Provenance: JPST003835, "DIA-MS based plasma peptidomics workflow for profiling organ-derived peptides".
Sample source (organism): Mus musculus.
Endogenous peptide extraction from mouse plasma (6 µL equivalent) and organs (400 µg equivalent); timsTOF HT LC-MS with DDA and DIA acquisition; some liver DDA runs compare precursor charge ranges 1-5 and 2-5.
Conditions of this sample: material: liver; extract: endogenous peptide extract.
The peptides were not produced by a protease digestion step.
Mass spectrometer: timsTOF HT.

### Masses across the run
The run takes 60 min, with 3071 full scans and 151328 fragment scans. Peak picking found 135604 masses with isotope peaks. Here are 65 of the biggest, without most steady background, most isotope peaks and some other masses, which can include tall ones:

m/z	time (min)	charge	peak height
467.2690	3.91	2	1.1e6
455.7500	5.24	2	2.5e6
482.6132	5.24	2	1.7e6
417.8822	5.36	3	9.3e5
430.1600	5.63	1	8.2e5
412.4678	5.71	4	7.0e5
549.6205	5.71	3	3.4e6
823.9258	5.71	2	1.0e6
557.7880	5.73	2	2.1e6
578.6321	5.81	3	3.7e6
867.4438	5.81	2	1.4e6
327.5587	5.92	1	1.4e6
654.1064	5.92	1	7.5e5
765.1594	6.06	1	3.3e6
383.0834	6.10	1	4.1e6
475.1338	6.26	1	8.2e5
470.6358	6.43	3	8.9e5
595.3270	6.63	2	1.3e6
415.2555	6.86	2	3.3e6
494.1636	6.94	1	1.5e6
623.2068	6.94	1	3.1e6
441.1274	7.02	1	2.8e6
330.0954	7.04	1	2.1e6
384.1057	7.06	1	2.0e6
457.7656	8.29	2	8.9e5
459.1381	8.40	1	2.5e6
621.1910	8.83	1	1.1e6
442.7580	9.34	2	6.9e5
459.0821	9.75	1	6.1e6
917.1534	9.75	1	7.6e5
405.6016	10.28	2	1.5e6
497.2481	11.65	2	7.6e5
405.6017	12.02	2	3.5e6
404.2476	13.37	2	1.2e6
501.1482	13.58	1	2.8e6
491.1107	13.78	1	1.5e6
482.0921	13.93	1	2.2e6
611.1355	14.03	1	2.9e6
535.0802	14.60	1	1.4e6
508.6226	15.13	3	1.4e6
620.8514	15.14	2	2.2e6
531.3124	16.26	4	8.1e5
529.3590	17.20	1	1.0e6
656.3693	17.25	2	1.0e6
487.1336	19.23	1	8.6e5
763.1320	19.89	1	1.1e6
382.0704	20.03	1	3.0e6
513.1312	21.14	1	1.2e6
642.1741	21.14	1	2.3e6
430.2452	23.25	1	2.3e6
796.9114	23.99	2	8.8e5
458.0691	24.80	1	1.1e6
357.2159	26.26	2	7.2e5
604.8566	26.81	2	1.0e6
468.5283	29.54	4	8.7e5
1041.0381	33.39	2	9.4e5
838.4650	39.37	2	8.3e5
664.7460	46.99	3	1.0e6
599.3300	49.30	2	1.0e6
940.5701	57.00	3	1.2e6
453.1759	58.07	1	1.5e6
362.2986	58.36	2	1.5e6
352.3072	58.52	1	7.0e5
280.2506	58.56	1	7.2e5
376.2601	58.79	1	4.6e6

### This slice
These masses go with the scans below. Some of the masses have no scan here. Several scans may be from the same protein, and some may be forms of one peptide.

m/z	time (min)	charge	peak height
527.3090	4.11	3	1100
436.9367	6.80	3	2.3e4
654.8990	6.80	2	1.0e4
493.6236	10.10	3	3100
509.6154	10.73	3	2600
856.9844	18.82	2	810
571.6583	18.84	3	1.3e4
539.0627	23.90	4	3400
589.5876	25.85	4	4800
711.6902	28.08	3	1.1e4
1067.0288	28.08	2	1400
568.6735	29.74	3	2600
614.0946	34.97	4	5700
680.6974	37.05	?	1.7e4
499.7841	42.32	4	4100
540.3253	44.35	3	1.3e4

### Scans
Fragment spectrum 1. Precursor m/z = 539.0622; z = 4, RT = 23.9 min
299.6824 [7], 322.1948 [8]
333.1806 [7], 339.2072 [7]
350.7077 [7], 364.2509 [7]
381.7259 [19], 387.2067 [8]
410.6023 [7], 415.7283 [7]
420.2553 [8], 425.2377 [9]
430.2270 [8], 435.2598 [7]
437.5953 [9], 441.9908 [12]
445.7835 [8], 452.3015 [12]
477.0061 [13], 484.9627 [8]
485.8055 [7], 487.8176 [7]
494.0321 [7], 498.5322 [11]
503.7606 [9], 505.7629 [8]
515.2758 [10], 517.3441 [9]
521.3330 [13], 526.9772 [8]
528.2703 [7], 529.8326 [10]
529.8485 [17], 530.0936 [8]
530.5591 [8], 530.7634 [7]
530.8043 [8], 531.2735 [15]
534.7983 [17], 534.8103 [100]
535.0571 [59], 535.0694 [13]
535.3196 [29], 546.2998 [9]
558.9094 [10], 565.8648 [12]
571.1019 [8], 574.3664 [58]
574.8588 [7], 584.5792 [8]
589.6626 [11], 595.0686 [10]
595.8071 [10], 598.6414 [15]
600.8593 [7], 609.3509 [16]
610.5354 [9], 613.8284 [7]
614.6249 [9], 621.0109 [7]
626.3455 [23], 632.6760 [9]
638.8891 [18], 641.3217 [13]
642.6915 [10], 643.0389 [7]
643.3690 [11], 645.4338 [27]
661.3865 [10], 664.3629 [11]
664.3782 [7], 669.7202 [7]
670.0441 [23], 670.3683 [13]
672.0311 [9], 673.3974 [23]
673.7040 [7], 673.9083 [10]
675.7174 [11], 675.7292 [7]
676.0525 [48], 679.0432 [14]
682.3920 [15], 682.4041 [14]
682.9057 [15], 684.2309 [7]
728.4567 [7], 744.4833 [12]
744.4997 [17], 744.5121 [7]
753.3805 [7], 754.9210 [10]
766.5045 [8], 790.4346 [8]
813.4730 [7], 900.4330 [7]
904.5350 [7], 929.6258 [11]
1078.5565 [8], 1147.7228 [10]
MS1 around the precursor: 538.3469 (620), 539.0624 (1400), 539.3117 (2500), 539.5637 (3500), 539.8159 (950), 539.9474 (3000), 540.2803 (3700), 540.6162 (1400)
Match: KTRAWFSEAFGKVKEKLK
Certainty: 99%
Assignments:
* 534.81 = p-NH3++++
* 535.06 = p-NH3++++ isotope
* 574.37 = y10++
* 645.43 = y5
* 626.35 = b5-NH3
* 673.40 = y12-H2O++
* 638.89 = y11++
* 744.50 = y6
* 682.91 = y12++ isotope
* 682.40 = y12++
* 641.32 = b11++
* 675.72 = y17+++
* 929.63 = y8
* 643.37 = b5
* 1147.72 = y10
* 515.28 = TRAW internal
* 517.34 = y4
* 503.76 = b8++
* 546.30 = b14+++
* 387.21 = b6-NH3++
* 790.43 = b6
* 669.72 = b17+++
* 530.76 = b9-NH3++

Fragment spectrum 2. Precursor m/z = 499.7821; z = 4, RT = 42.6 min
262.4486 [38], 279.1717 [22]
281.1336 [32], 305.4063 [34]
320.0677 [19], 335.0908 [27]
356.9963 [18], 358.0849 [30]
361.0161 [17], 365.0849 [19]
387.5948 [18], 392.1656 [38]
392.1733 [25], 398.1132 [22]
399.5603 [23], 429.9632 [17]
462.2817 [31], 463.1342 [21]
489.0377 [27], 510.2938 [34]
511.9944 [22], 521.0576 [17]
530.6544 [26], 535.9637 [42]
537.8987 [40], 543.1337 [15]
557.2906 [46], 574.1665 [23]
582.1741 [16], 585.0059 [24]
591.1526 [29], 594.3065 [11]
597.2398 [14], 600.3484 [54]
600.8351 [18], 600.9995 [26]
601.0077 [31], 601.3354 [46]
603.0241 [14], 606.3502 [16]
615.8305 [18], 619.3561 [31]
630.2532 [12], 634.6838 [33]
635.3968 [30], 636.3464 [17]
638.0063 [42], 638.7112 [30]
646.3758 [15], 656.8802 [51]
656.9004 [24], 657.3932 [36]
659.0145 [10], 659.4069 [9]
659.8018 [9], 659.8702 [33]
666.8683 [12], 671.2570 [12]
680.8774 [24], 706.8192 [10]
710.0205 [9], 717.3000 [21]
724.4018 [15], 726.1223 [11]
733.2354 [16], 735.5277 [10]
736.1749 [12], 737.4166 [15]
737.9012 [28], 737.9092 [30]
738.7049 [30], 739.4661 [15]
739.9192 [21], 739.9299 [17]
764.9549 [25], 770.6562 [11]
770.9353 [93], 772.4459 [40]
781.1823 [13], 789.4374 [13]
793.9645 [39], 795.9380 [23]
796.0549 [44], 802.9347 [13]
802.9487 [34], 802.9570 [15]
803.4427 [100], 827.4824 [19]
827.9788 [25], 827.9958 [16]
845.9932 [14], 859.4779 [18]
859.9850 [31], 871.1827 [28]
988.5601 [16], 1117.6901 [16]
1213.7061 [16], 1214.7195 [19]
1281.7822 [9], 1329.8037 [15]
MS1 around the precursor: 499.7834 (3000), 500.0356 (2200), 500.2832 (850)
Match: MLM(+15.99)PKKNRIAIYELLF
Certainty: 50%
Other possibilities: M(+15.99)LMPKKNRIAIYELLF [40%]
The site of the modification is ambiguous.
Assignments under the best match:
* 600.35 = b10++
* 656.88 = b11++
* 793.96 = y13-H2O++
* 392.17 = b3
* 859.99 = b14++ isotope
* 279.17 = y2
* 859.48 = b14++
* 802.93 = b13++

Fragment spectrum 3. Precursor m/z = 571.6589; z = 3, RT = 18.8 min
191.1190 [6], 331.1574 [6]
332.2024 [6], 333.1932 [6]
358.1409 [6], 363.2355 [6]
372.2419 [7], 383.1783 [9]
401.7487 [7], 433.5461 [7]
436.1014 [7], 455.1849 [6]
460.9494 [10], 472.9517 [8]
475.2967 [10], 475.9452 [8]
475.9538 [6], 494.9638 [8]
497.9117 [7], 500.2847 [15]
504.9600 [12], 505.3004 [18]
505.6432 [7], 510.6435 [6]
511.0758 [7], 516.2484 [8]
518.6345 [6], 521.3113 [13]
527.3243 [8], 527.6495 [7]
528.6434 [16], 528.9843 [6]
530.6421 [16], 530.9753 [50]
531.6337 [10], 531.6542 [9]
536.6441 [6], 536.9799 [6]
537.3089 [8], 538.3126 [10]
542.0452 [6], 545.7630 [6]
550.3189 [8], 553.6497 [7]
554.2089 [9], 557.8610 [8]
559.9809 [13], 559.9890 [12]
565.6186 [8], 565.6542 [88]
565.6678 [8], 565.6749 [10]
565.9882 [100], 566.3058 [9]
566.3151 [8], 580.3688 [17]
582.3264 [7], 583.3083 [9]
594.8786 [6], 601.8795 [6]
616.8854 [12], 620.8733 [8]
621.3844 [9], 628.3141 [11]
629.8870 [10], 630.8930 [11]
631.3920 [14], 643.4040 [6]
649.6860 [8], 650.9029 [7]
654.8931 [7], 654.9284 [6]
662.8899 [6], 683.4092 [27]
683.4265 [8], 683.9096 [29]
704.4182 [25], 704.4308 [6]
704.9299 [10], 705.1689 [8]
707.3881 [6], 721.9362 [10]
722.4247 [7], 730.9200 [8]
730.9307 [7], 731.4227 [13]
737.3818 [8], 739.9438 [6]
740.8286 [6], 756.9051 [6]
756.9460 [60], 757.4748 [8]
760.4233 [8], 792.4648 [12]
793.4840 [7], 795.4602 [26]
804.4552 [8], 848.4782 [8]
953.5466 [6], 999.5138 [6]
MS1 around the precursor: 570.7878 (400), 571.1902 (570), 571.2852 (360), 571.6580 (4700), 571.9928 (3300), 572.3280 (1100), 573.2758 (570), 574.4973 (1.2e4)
Match: EAFGKVKEKLKTTFS
Certainty: 99%
Assignments:
* 565.99 = p-NH3+++
* 565.65 = p-H2O+++
* 756.95 = y13++
* 683.91 = y12++ isotope
* 683.41 = y12++
* 795.46 = b14-H2O++
* 528.64 = y14+++
* 500.28 = b9-H2O++
* 792.46 = y14++
* 721.94 = b13-H2O++
* 629.89 = b11++
* 583.31 = y5
* 804.46 = b14++
* 620.87 = b11-H2O++
* 760.42 = b7
* 516.25 = b5-NH3
* 722.42 = b13-NH3++
* 730.93 = b13++
* 582.33 = y10-NH3++
* 654.89 = y11++
* 333.19 = FGK internal
* 953.55 = y8

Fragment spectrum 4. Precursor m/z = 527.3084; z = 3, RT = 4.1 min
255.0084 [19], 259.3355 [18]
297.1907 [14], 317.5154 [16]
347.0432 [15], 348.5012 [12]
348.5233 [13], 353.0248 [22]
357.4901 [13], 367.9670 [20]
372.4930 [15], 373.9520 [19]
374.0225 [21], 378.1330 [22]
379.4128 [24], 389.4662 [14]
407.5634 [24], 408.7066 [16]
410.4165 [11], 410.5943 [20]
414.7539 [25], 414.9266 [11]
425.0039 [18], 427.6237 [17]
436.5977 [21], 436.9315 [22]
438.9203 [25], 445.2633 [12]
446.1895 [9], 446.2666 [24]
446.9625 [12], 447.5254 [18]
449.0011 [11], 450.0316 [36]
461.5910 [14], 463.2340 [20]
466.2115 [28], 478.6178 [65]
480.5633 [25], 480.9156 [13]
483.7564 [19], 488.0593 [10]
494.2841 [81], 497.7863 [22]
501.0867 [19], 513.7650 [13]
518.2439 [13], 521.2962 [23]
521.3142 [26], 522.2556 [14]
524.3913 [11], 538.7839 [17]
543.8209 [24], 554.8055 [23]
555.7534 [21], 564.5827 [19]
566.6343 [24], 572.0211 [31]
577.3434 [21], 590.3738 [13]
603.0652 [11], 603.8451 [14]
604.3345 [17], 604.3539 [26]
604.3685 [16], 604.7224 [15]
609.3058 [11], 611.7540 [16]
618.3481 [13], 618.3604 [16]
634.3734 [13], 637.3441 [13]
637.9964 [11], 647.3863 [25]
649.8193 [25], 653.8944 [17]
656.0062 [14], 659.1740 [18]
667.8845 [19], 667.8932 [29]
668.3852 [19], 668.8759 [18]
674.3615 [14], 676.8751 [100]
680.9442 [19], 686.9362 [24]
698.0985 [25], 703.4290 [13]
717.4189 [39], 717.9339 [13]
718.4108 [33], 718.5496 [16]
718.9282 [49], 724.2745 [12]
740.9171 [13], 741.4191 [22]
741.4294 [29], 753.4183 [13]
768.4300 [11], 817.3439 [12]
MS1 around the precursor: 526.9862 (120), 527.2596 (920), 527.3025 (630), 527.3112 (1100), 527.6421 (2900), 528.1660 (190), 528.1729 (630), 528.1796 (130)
Match: no confident match

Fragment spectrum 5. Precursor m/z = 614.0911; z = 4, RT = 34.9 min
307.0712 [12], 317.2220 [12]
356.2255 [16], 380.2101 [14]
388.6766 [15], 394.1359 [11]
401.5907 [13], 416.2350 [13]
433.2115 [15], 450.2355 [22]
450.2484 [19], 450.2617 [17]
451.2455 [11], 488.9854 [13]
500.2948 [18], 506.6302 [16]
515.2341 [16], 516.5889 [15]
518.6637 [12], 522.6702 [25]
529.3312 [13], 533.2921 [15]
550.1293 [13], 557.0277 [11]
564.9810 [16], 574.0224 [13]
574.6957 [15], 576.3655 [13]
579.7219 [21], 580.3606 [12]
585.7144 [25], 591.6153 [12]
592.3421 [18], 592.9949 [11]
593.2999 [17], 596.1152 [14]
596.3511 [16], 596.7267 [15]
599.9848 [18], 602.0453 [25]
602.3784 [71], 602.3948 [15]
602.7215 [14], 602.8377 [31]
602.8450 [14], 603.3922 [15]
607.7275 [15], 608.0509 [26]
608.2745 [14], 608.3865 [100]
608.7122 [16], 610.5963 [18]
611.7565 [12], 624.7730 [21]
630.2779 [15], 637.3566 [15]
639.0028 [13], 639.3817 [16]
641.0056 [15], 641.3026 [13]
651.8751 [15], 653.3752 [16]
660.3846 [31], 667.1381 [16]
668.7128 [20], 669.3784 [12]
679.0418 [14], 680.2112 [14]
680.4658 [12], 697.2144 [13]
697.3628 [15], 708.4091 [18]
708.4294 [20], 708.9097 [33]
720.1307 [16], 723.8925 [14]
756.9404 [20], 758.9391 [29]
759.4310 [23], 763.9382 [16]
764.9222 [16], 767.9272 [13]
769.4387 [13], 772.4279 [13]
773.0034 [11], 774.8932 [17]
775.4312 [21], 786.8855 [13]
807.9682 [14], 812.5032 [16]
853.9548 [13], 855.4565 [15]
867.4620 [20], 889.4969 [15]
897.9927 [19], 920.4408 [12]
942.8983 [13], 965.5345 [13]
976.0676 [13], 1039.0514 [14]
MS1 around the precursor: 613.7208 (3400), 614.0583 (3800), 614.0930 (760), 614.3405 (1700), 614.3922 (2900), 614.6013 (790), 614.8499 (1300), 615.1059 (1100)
Match: no confident match

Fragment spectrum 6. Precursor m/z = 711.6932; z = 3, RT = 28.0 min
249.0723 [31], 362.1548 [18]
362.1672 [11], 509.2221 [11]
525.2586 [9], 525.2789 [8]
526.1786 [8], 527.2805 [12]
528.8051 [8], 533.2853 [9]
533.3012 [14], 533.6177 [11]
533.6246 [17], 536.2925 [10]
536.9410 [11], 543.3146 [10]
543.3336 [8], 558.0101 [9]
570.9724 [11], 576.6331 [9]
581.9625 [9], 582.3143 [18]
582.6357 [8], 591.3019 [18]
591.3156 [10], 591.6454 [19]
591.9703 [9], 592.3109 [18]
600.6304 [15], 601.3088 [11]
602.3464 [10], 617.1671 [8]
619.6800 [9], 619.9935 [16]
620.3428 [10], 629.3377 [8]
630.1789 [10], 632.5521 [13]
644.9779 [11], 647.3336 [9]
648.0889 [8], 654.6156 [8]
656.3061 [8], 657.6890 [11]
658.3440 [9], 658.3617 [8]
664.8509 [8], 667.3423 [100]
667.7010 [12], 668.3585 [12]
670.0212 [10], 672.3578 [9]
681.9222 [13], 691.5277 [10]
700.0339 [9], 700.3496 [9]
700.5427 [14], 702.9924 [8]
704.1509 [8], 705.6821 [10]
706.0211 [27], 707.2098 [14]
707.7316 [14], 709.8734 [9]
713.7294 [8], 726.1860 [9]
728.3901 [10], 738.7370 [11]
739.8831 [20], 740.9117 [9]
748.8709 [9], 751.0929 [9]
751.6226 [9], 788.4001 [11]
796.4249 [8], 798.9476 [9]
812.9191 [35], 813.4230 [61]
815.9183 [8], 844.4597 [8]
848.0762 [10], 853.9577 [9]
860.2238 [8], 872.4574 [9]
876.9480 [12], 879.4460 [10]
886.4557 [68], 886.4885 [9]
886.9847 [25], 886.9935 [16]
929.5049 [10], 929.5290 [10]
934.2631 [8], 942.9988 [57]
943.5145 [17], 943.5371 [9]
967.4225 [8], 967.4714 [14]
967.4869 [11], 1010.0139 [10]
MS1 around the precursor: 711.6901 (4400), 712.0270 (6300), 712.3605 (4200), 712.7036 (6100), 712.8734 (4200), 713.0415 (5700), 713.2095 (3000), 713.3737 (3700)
Match: SIKDVEQKKSGNYFFLDD
Certainty: 90%
Assignments:
* 886.46 = b15++
* 813.42 = b14++ isotope
* 943.00 = b16++
* 812.92 = b14++
* 249.07 = y2
* 362.15 = y3
* 509.22 = y4
* 543.31 = b5
* 705.68 = p-H2O+++
* 672.36 = b6
* 528.81 = b9++

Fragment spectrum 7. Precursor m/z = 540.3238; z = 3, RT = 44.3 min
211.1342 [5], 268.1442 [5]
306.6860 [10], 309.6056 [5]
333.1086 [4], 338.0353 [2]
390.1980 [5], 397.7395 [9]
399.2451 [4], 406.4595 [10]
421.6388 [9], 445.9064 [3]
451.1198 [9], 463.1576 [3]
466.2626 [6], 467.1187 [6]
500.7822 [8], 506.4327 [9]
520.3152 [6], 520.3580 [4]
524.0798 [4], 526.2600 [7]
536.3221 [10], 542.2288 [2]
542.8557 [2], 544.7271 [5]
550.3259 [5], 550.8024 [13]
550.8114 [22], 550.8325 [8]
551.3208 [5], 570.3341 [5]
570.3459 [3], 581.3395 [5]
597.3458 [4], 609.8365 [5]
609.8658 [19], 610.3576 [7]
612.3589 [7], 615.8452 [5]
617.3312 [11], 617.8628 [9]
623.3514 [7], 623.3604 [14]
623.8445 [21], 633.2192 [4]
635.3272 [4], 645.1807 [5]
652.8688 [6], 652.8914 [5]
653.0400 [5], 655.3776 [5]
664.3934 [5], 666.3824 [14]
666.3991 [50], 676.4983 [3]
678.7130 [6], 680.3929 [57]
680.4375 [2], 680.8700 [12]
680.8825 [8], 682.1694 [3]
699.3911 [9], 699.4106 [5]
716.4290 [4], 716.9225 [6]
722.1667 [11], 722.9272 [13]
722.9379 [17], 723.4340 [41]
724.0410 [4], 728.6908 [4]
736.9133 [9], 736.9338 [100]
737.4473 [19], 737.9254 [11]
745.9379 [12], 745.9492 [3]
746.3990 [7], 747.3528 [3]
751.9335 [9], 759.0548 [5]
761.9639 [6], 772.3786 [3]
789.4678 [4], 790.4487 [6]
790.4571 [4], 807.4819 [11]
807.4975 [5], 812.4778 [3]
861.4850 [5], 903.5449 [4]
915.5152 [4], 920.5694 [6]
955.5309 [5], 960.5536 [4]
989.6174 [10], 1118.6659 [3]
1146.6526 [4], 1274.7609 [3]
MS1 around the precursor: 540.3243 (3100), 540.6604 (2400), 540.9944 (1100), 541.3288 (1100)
Match: VARVWSLMRFLIK
Certainty: 99%
Assignments:
* 736.93 = b12++
* 680.39 = b11++
* 623.84 = b10++
* 306.69 = b5++
* 699.39 = b6
* 397.74 = b7-H2O++
* 751.93 = y12-NH3++
* 612.36 = b5
* 920.57 = y7
* 807.50 = y6
* 716.43 = y11-NH3++
* 520.36 = y4
* 597.35 = y9++
* 903.54 = y7-NH3
* 790.46 = y6-NH3
* 812.48 = b7
* 1274.76 = y10-H2O

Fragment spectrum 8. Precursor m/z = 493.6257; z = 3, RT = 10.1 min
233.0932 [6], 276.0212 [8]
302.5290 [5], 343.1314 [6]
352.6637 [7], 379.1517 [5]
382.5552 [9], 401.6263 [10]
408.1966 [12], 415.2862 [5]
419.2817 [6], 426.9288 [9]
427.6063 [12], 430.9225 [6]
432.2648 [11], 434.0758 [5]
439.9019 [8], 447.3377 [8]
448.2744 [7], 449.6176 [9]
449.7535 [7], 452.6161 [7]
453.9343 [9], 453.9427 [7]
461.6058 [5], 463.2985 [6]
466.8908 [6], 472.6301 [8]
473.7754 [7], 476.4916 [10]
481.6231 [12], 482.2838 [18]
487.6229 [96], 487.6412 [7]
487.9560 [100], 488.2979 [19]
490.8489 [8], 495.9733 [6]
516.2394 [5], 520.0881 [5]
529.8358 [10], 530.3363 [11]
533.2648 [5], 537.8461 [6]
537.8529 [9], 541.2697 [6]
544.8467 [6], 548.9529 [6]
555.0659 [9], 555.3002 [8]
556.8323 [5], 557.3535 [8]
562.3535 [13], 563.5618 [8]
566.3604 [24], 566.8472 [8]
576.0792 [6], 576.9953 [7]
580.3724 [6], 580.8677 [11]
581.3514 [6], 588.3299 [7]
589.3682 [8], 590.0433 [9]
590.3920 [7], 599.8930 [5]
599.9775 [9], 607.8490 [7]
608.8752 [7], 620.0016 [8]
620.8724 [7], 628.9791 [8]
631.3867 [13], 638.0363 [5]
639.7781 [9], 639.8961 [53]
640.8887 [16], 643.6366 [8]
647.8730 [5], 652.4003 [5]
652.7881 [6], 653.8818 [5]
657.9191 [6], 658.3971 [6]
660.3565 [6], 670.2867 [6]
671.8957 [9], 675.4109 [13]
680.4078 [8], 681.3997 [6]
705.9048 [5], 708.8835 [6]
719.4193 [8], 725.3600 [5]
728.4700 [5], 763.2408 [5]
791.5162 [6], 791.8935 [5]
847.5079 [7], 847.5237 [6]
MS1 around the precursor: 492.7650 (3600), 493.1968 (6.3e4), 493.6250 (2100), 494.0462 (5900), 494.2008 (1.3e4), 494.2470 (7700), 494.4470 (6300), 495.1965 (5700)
Relative to scan 3, the neutral mass is about 234.10 Da lighter. Shifted by that mass, divided by the ion's charge: that scan's y11++ to 537.85 (y9++ here), y12++ to 566.36 (y10++ here), y13++ to 639.90 (y11++ here), y14++ to 675.41 (y12++ here).
Match: EAFGKVKEKLKTT
Certainty: 99%
Assignments:
* 487.96 = p-NH3+++
* 487.62 = p-H2O+++
* 639.90 = y11++
* 566.36 = y10++
* 675.41 = y12++
* 631.39 = y11-NH3++
* 671.90 = b12-NH3++
* 426.93 = y11+++
* 557.35 = y10-H2O++
* 680.41 = b12++
* 719.42 = y6
* 590.39 = y5
* 620.87 = b11-H2O++
* 537.85 = y9++
* 847.52 = y7
* 556.83 = b10-H2O++
* 533.26 = b5
* 516.24 = b5-NH3

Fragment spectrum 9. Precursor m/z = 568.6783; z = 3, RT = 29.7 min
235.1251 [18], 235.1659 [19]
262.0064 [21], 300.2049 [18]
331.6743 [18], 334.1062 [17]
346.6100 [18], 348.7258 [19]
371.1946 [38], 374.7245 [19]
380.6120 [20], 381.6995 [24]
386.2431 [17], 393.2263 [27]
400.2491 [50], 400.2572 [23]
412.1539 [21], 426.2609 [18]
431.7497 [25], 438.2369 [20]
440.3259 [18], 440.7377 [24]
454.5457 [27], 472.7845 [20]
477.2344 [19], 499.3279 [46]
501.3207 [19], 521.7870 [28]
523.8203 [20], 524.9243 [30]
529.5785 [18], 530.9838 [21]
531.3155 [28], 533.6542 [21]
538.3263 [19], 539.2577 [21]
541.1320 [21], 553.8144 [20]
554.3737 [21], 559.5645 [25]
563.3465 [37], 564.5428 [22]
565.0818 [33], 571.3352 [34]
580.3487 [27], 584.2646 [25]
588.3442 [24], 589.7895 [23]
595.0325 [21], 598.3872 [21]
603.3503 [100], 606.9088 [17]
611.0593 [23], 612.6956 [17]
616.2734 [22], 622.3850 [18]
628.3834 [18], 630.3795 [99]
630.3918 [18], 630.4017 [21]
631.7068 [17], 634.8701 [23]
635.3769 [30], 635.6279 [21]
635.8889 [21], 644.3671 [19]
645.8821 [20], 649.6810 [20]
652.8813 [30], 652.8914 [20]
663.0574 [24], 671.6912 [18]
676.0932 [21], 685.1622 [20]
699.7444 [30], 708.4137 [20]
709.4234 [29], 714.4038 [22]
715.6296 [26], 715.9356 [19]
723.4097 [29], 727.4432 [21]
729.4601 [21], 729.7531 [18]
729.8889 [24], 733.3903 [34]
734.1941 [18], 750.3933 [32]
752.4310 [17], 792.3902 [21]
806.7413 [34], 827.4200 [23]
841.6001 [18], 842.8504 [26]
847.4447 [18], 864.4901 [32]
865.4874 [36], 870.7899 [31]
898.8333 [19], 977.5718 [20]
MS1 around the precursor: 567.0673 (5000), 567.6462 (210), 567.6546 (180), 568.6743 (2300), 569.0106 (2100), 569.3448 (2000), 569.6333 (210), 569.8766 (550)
Match: TGKLVVELPHPVSSKL
Certainty: 99%
Assignments:
* 603.35 = y11++
* 630.38 = y6
* 499.33 = b5
* 371.19 = PVSS internal
* 865.49 = y8 isotope
* 864.49 = y8
* 652.88 = y12++
* 709.42 = y13++
* 400.26 = b4
* 714.40 = b14-NH3++
* 635.89 = b12++
* 598.39 = b6
* 727.44 = b7
* 553.81 = y10++
* 977.57 = y9
* 644.37 = y12-NH3++
* 440.33 = KLVV internal

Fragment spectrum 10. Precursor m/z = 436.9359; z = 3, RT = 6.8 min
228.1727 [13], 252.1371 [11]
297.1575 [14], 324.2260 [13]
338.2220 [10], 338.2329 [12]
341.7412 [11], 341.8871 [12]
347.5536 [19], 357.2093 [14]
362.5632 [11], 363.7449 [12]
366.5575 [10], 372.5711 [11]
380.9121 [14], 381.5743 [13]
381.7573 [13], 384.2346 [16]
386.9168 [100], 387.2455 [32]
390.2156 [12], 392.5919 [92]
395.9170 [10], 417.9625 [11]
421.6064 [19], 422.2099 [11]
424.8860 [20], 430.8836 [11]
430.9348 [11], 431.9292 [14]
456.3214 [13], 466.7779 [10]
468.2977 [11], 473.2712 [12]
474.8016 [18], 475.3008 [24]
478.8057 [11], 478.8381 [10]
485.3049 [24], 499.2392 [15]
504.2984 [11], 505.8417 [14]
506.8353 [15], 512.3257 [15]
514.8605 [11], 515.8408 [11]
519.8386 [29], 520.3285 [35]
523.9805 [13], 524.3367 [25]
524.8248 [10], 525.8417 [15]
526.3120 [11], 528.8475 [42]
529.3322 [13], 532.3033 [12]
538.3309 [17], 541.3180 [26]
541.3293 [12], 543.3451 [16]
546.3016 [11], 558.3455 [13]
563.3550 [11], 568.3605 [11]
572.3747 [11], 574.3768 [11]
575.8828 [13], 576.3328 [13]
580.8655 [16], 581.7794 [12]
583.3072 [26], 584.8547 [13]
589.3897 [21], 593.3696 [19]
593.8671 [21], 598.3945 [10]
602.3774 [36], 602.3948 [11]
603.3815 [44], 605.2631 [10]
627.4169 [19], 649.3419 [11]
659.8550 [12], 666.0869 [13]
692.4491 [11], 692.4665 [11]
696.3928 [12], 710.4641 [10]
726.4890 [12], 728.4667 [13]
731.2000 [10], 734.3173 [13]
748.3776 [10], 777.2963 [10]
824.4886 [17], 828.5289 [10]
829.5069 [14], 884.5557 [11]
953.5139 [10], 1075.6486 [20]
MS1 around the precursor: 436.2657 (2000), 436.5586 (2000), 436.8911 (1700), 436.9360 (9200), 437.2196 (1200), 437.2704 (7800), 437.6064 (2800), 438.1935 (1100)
Compared with scan 3, the neutral mass is about 404.17 Da lighter. The peaks in common include scan 3's y5. Moved by the same mass, divided by the ion's charge: that scan's b13++ to 528.85 (b9++ here), b14++ to 602.38 (b10++ here).
Match: KVKEKLKTTFS
Certainty: 99%
Assignments:
* 528.85 = b9++
* 602.38 = b10++
* 520.33 = b9-NH3++
* 519.84 = b9-H2O++
* 583.31 = y5
* 541.32 = y9++
* 485.30 = b4
* 593.87 = b10-NH3++
* 593.37 = b10-H2O++
* 824.49 = y7
* 228.17 = b2
* 696.39 = y6
* 726.49 = b6
* 363.74 = b6++
* 532.30 = y9-H2O++
* 430.93 = p-H2O+++
* 953.51 = y8

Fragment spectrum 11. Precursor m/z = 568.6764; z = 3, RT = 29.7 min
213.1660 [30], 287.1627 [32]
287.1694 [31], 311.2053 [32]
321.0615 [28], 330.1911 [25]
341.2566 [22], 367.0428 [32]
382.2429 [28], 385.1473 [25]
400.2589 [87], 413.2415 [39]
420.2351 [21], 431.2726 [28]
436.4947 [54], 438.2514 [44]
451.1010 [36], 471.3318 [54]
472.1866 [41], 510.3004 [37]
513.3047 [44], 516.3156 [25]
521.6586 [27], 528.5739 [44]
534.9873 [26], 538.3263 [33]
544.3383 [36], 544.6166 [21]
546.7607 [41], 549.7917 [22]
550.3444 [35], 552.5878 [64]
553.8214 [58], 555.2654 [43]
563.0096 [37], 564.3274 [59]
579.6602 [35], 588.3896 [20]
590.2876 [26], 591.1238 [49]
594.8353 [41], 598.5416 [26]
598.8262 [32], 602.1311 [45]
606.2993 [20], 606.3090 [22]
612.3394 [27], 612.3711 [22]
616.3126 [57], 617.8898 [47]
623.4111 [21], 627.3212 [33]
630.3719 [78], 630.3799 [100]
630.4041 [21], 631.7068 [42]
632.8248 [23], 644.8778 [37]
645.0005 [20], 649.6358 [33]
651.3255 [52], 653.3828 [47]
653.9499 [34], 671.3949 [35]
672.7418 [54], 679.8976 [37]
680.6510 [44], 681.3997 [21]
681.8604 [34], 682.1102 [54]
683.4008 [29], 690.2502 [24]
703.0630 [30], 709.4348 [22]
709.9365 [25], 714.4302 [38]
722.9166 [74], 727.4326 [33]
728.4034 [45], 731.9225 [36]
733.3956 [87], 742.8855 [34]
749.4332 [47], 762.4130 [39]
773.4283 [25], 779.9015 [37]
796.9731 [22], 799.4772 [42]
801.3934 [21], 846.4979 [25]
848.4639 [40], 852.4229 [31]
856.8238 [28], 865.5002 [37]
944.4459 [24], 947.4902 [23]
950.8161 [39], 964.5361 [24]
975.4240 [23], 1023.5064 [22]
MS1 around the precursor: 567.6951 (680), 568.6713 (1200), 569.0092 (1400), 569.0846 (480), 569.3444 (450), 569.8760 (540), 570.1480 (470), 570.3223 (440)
The same precursor as scan 9 and at about the same time. The peaks in common include that scan's b4, b7, y6, y10++ and y13++.
Match: TGKLVVELPHPVSSKL
Certainty: 90%
Assignments:
* 630.38 = y6
* 400.26 = b4
* 722.92 = b14++
* 553.82 = y10++
* 749.43 = y7-H2O
* 594.84 = y11-NH3++
* 563.01 = p-NH3+++
* 727.43 = b7
* 287.17 = b3
* 382.24 = b4-H2O
* 516.32 = y5-NH3
* 709.94 = y13++ isotope
* 846.50 = y8-H2O
* 612.37 = y6-H2O
* 709.43 = y13++

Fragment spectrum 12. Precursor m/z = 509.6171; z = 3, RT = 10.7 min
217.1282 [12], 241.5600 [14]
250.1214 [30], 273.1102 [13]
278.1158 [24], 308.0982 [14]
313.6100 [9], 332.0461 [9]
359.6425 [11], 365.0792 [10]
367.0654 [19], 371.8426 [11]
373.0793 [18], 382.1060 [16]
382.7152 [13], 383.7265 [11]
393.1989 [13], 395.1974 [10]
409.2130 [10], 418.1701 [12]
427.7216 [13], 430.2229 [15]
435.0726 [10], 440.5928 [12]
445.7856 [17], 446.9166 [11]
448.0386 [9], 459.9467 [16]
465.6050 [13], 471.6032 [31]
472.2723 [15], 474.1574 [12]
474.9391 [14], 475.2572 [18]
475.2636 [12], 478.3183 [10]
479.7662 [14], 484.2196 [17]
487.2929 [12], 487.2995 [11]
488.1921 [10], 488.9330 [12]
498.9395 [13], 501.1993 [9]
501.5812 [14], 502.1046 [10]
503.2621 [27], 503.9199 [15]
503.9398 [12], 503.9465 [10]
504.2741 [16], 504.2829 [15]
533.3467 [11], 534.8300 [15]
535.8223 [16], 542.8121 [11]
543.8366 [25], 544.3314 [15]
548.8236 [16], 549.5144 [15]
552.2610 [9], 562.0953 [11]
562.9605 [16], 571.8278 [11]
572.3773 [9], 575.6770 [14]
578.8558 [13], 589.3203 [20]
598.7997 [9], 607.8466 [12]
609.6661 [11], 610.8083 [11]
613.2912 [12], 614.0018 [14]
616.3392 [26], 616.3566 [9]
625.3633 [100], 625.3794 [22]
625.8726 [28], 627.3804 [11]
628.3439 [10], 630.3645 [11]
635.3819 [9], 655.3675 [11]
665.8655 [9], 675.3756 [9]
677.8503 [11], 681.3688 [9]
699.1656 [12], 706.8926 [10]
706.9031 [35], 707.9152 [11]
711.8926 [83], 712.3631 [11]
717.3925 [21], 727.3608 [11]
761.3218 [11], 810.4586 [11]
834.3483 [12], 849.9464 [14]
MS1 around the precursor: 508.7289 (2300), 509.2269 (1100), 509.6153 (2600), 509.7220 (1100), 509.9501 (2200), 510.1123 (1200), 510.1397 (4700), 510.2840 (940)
Match: NYYLKKTISRSPG
Certainty: 99%
Assignments:
* 625.36 = y11++
* 706.90 = y12++
* 471.60 = y12+++
* 250.12 = a2
* 503.26 = y5
* 616.34 = y6
* 543.84 = y10++
* 278.12 = b2
* 717.39 = y7
* 504.27 = p-NH3+++ isotope
* 504.28 = b8-NH3++
* 534.83 = y10-H2O++
* 487.29 = y9++
* 503.94 = p-NH3+++
* 533.35 = YLKK internal
* 810.46 = b6
* 616.36 = y11-H2O++

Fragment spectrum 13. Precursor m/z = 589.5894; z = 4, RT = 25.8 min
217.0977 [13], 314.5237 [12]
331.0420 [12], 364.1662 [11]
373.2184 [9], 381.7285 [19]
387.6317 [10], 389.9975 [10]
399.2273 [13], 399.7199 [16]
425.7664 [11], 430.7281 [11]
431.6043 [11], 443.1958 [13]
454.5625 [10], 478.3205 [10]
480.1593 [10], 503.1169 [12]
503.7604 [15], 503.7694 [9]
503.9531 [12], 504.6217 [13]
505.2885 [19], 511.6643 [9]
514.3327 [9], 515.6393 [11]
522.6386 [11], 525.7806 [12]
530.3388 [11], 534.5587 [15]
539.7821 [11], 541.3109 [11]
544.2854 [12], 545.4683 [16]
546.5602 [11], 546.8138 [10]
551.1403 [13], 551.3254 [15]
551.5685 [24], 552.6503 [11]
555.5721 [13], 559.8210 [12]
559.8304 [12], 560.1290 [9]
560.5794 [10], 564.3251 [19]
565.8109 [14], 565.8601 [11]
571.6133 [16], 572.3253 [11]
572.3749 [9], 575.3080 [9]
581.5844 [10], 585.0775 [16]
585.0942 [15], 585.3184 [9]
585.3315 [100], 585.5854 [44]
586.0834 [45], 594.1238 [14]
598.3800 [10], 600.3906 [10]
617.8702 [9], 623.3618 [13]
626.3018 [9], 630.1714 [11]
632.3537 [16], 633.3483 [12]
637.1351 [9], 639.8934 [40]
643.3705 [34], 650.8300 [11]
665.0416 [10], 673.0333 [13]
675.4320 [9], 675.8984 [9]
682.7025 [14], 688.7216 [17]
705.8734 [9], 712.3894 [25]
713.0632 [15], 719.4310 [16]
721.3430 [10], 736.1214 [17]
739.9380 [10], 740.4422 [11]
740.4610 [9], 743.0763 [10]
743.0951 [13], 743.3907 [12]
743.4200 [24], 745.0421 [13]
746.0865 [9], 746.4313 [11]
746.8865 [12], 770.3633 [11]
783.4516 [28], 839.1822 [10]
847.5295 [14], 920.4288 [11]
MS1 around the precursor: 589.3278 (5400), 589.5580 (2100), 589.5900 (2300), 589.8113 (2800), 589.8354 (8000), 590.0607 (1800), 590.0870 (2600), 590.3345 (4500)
Relative to scan 1, this peptide measures about 202.11 Da heavier. Shared peaks include that scan's b5 and b8++. Moved by the same mass, divided by the ion's charge: that scan's y5 to 847.53 (y7 here), y11++ to 739.94 (y13++ here), y12++ to 783.45 (y14++ here), y17+++ to 743.08 (y19+++ here).
Match: KTRAWFSEAFGKVKEKLKTT
Certainty: 90%
Assignments:
* 585.33 = p-NH3++++
* 585.59 = p-NH3++++ isotope
* 639.89 = y11++
* 643.37 = b5
* 783.45 = y14++
* 719.43 = y6
* 585.08 = p-H2O++++
* 503.76 = b8++
* 847.53 = y7
* 740.44 = y13++ isotope
* 430.73 = b7-NH3++
* 522.64 = y14+++
* 743.08 = y19+++
* 739.94 = y13++
* 572.37 = y5-H2O
* 746.09 = b19+++

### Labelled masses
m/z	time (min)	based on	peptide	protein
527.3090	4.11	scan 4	unknown	-
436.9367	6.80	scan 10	KVKEKLKTTFS	Apoc1
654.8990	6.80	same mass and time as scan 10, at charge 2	KVKEKLKTTFS	Apoc1
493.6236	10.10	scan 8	EAFGKVKEKLKTT	Apoc1
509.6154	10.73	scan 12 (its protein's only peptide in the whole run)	NYYLKKTISRSPG	Ighg2b (rests on one peptide)
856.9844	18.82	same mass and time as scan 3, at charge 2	EAFGKVKEKLKTTFS	Apoc1
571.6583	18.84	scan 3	EAFGKVKEKLKTTFS	Apoc1
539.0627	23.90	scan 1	KTRAWFSEAFGKVKEKLK	Apoc1
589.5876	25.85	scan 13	KTRAWFSEAFGKVKEKLKTT	Apoc1
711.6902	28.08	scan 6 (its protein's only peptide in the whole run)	SIKDVEQKKSGNYFFLDD	Abce1 (rests on one peptide)
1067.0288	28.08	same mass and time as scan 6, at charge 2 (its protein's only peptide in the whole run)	SIKDVEQKKSGNYFFLDD	Abce1 (rests on one peptide)
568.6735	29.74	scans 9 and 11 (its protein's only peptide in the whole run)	TGKLVVELPHPVSSKL	Ptgr3 (rests on one peptide)
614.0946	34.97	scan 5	unknown	-
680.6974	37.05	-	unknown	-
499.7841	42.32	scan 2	MLM(+15.99)PKKNRIAIYELLF (site uncertain)	Rps10
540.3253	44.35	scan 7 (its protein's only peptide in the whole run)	VARVWSLMRFLIK	Micos13 (rests on one peptide)

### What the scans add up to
- Scans 1, 3, 8, 10 and 13: 5 peptides of Apolipoprotein C-I (Apoc1, P34928). These scans cover residues 67-88 of its 88 residues.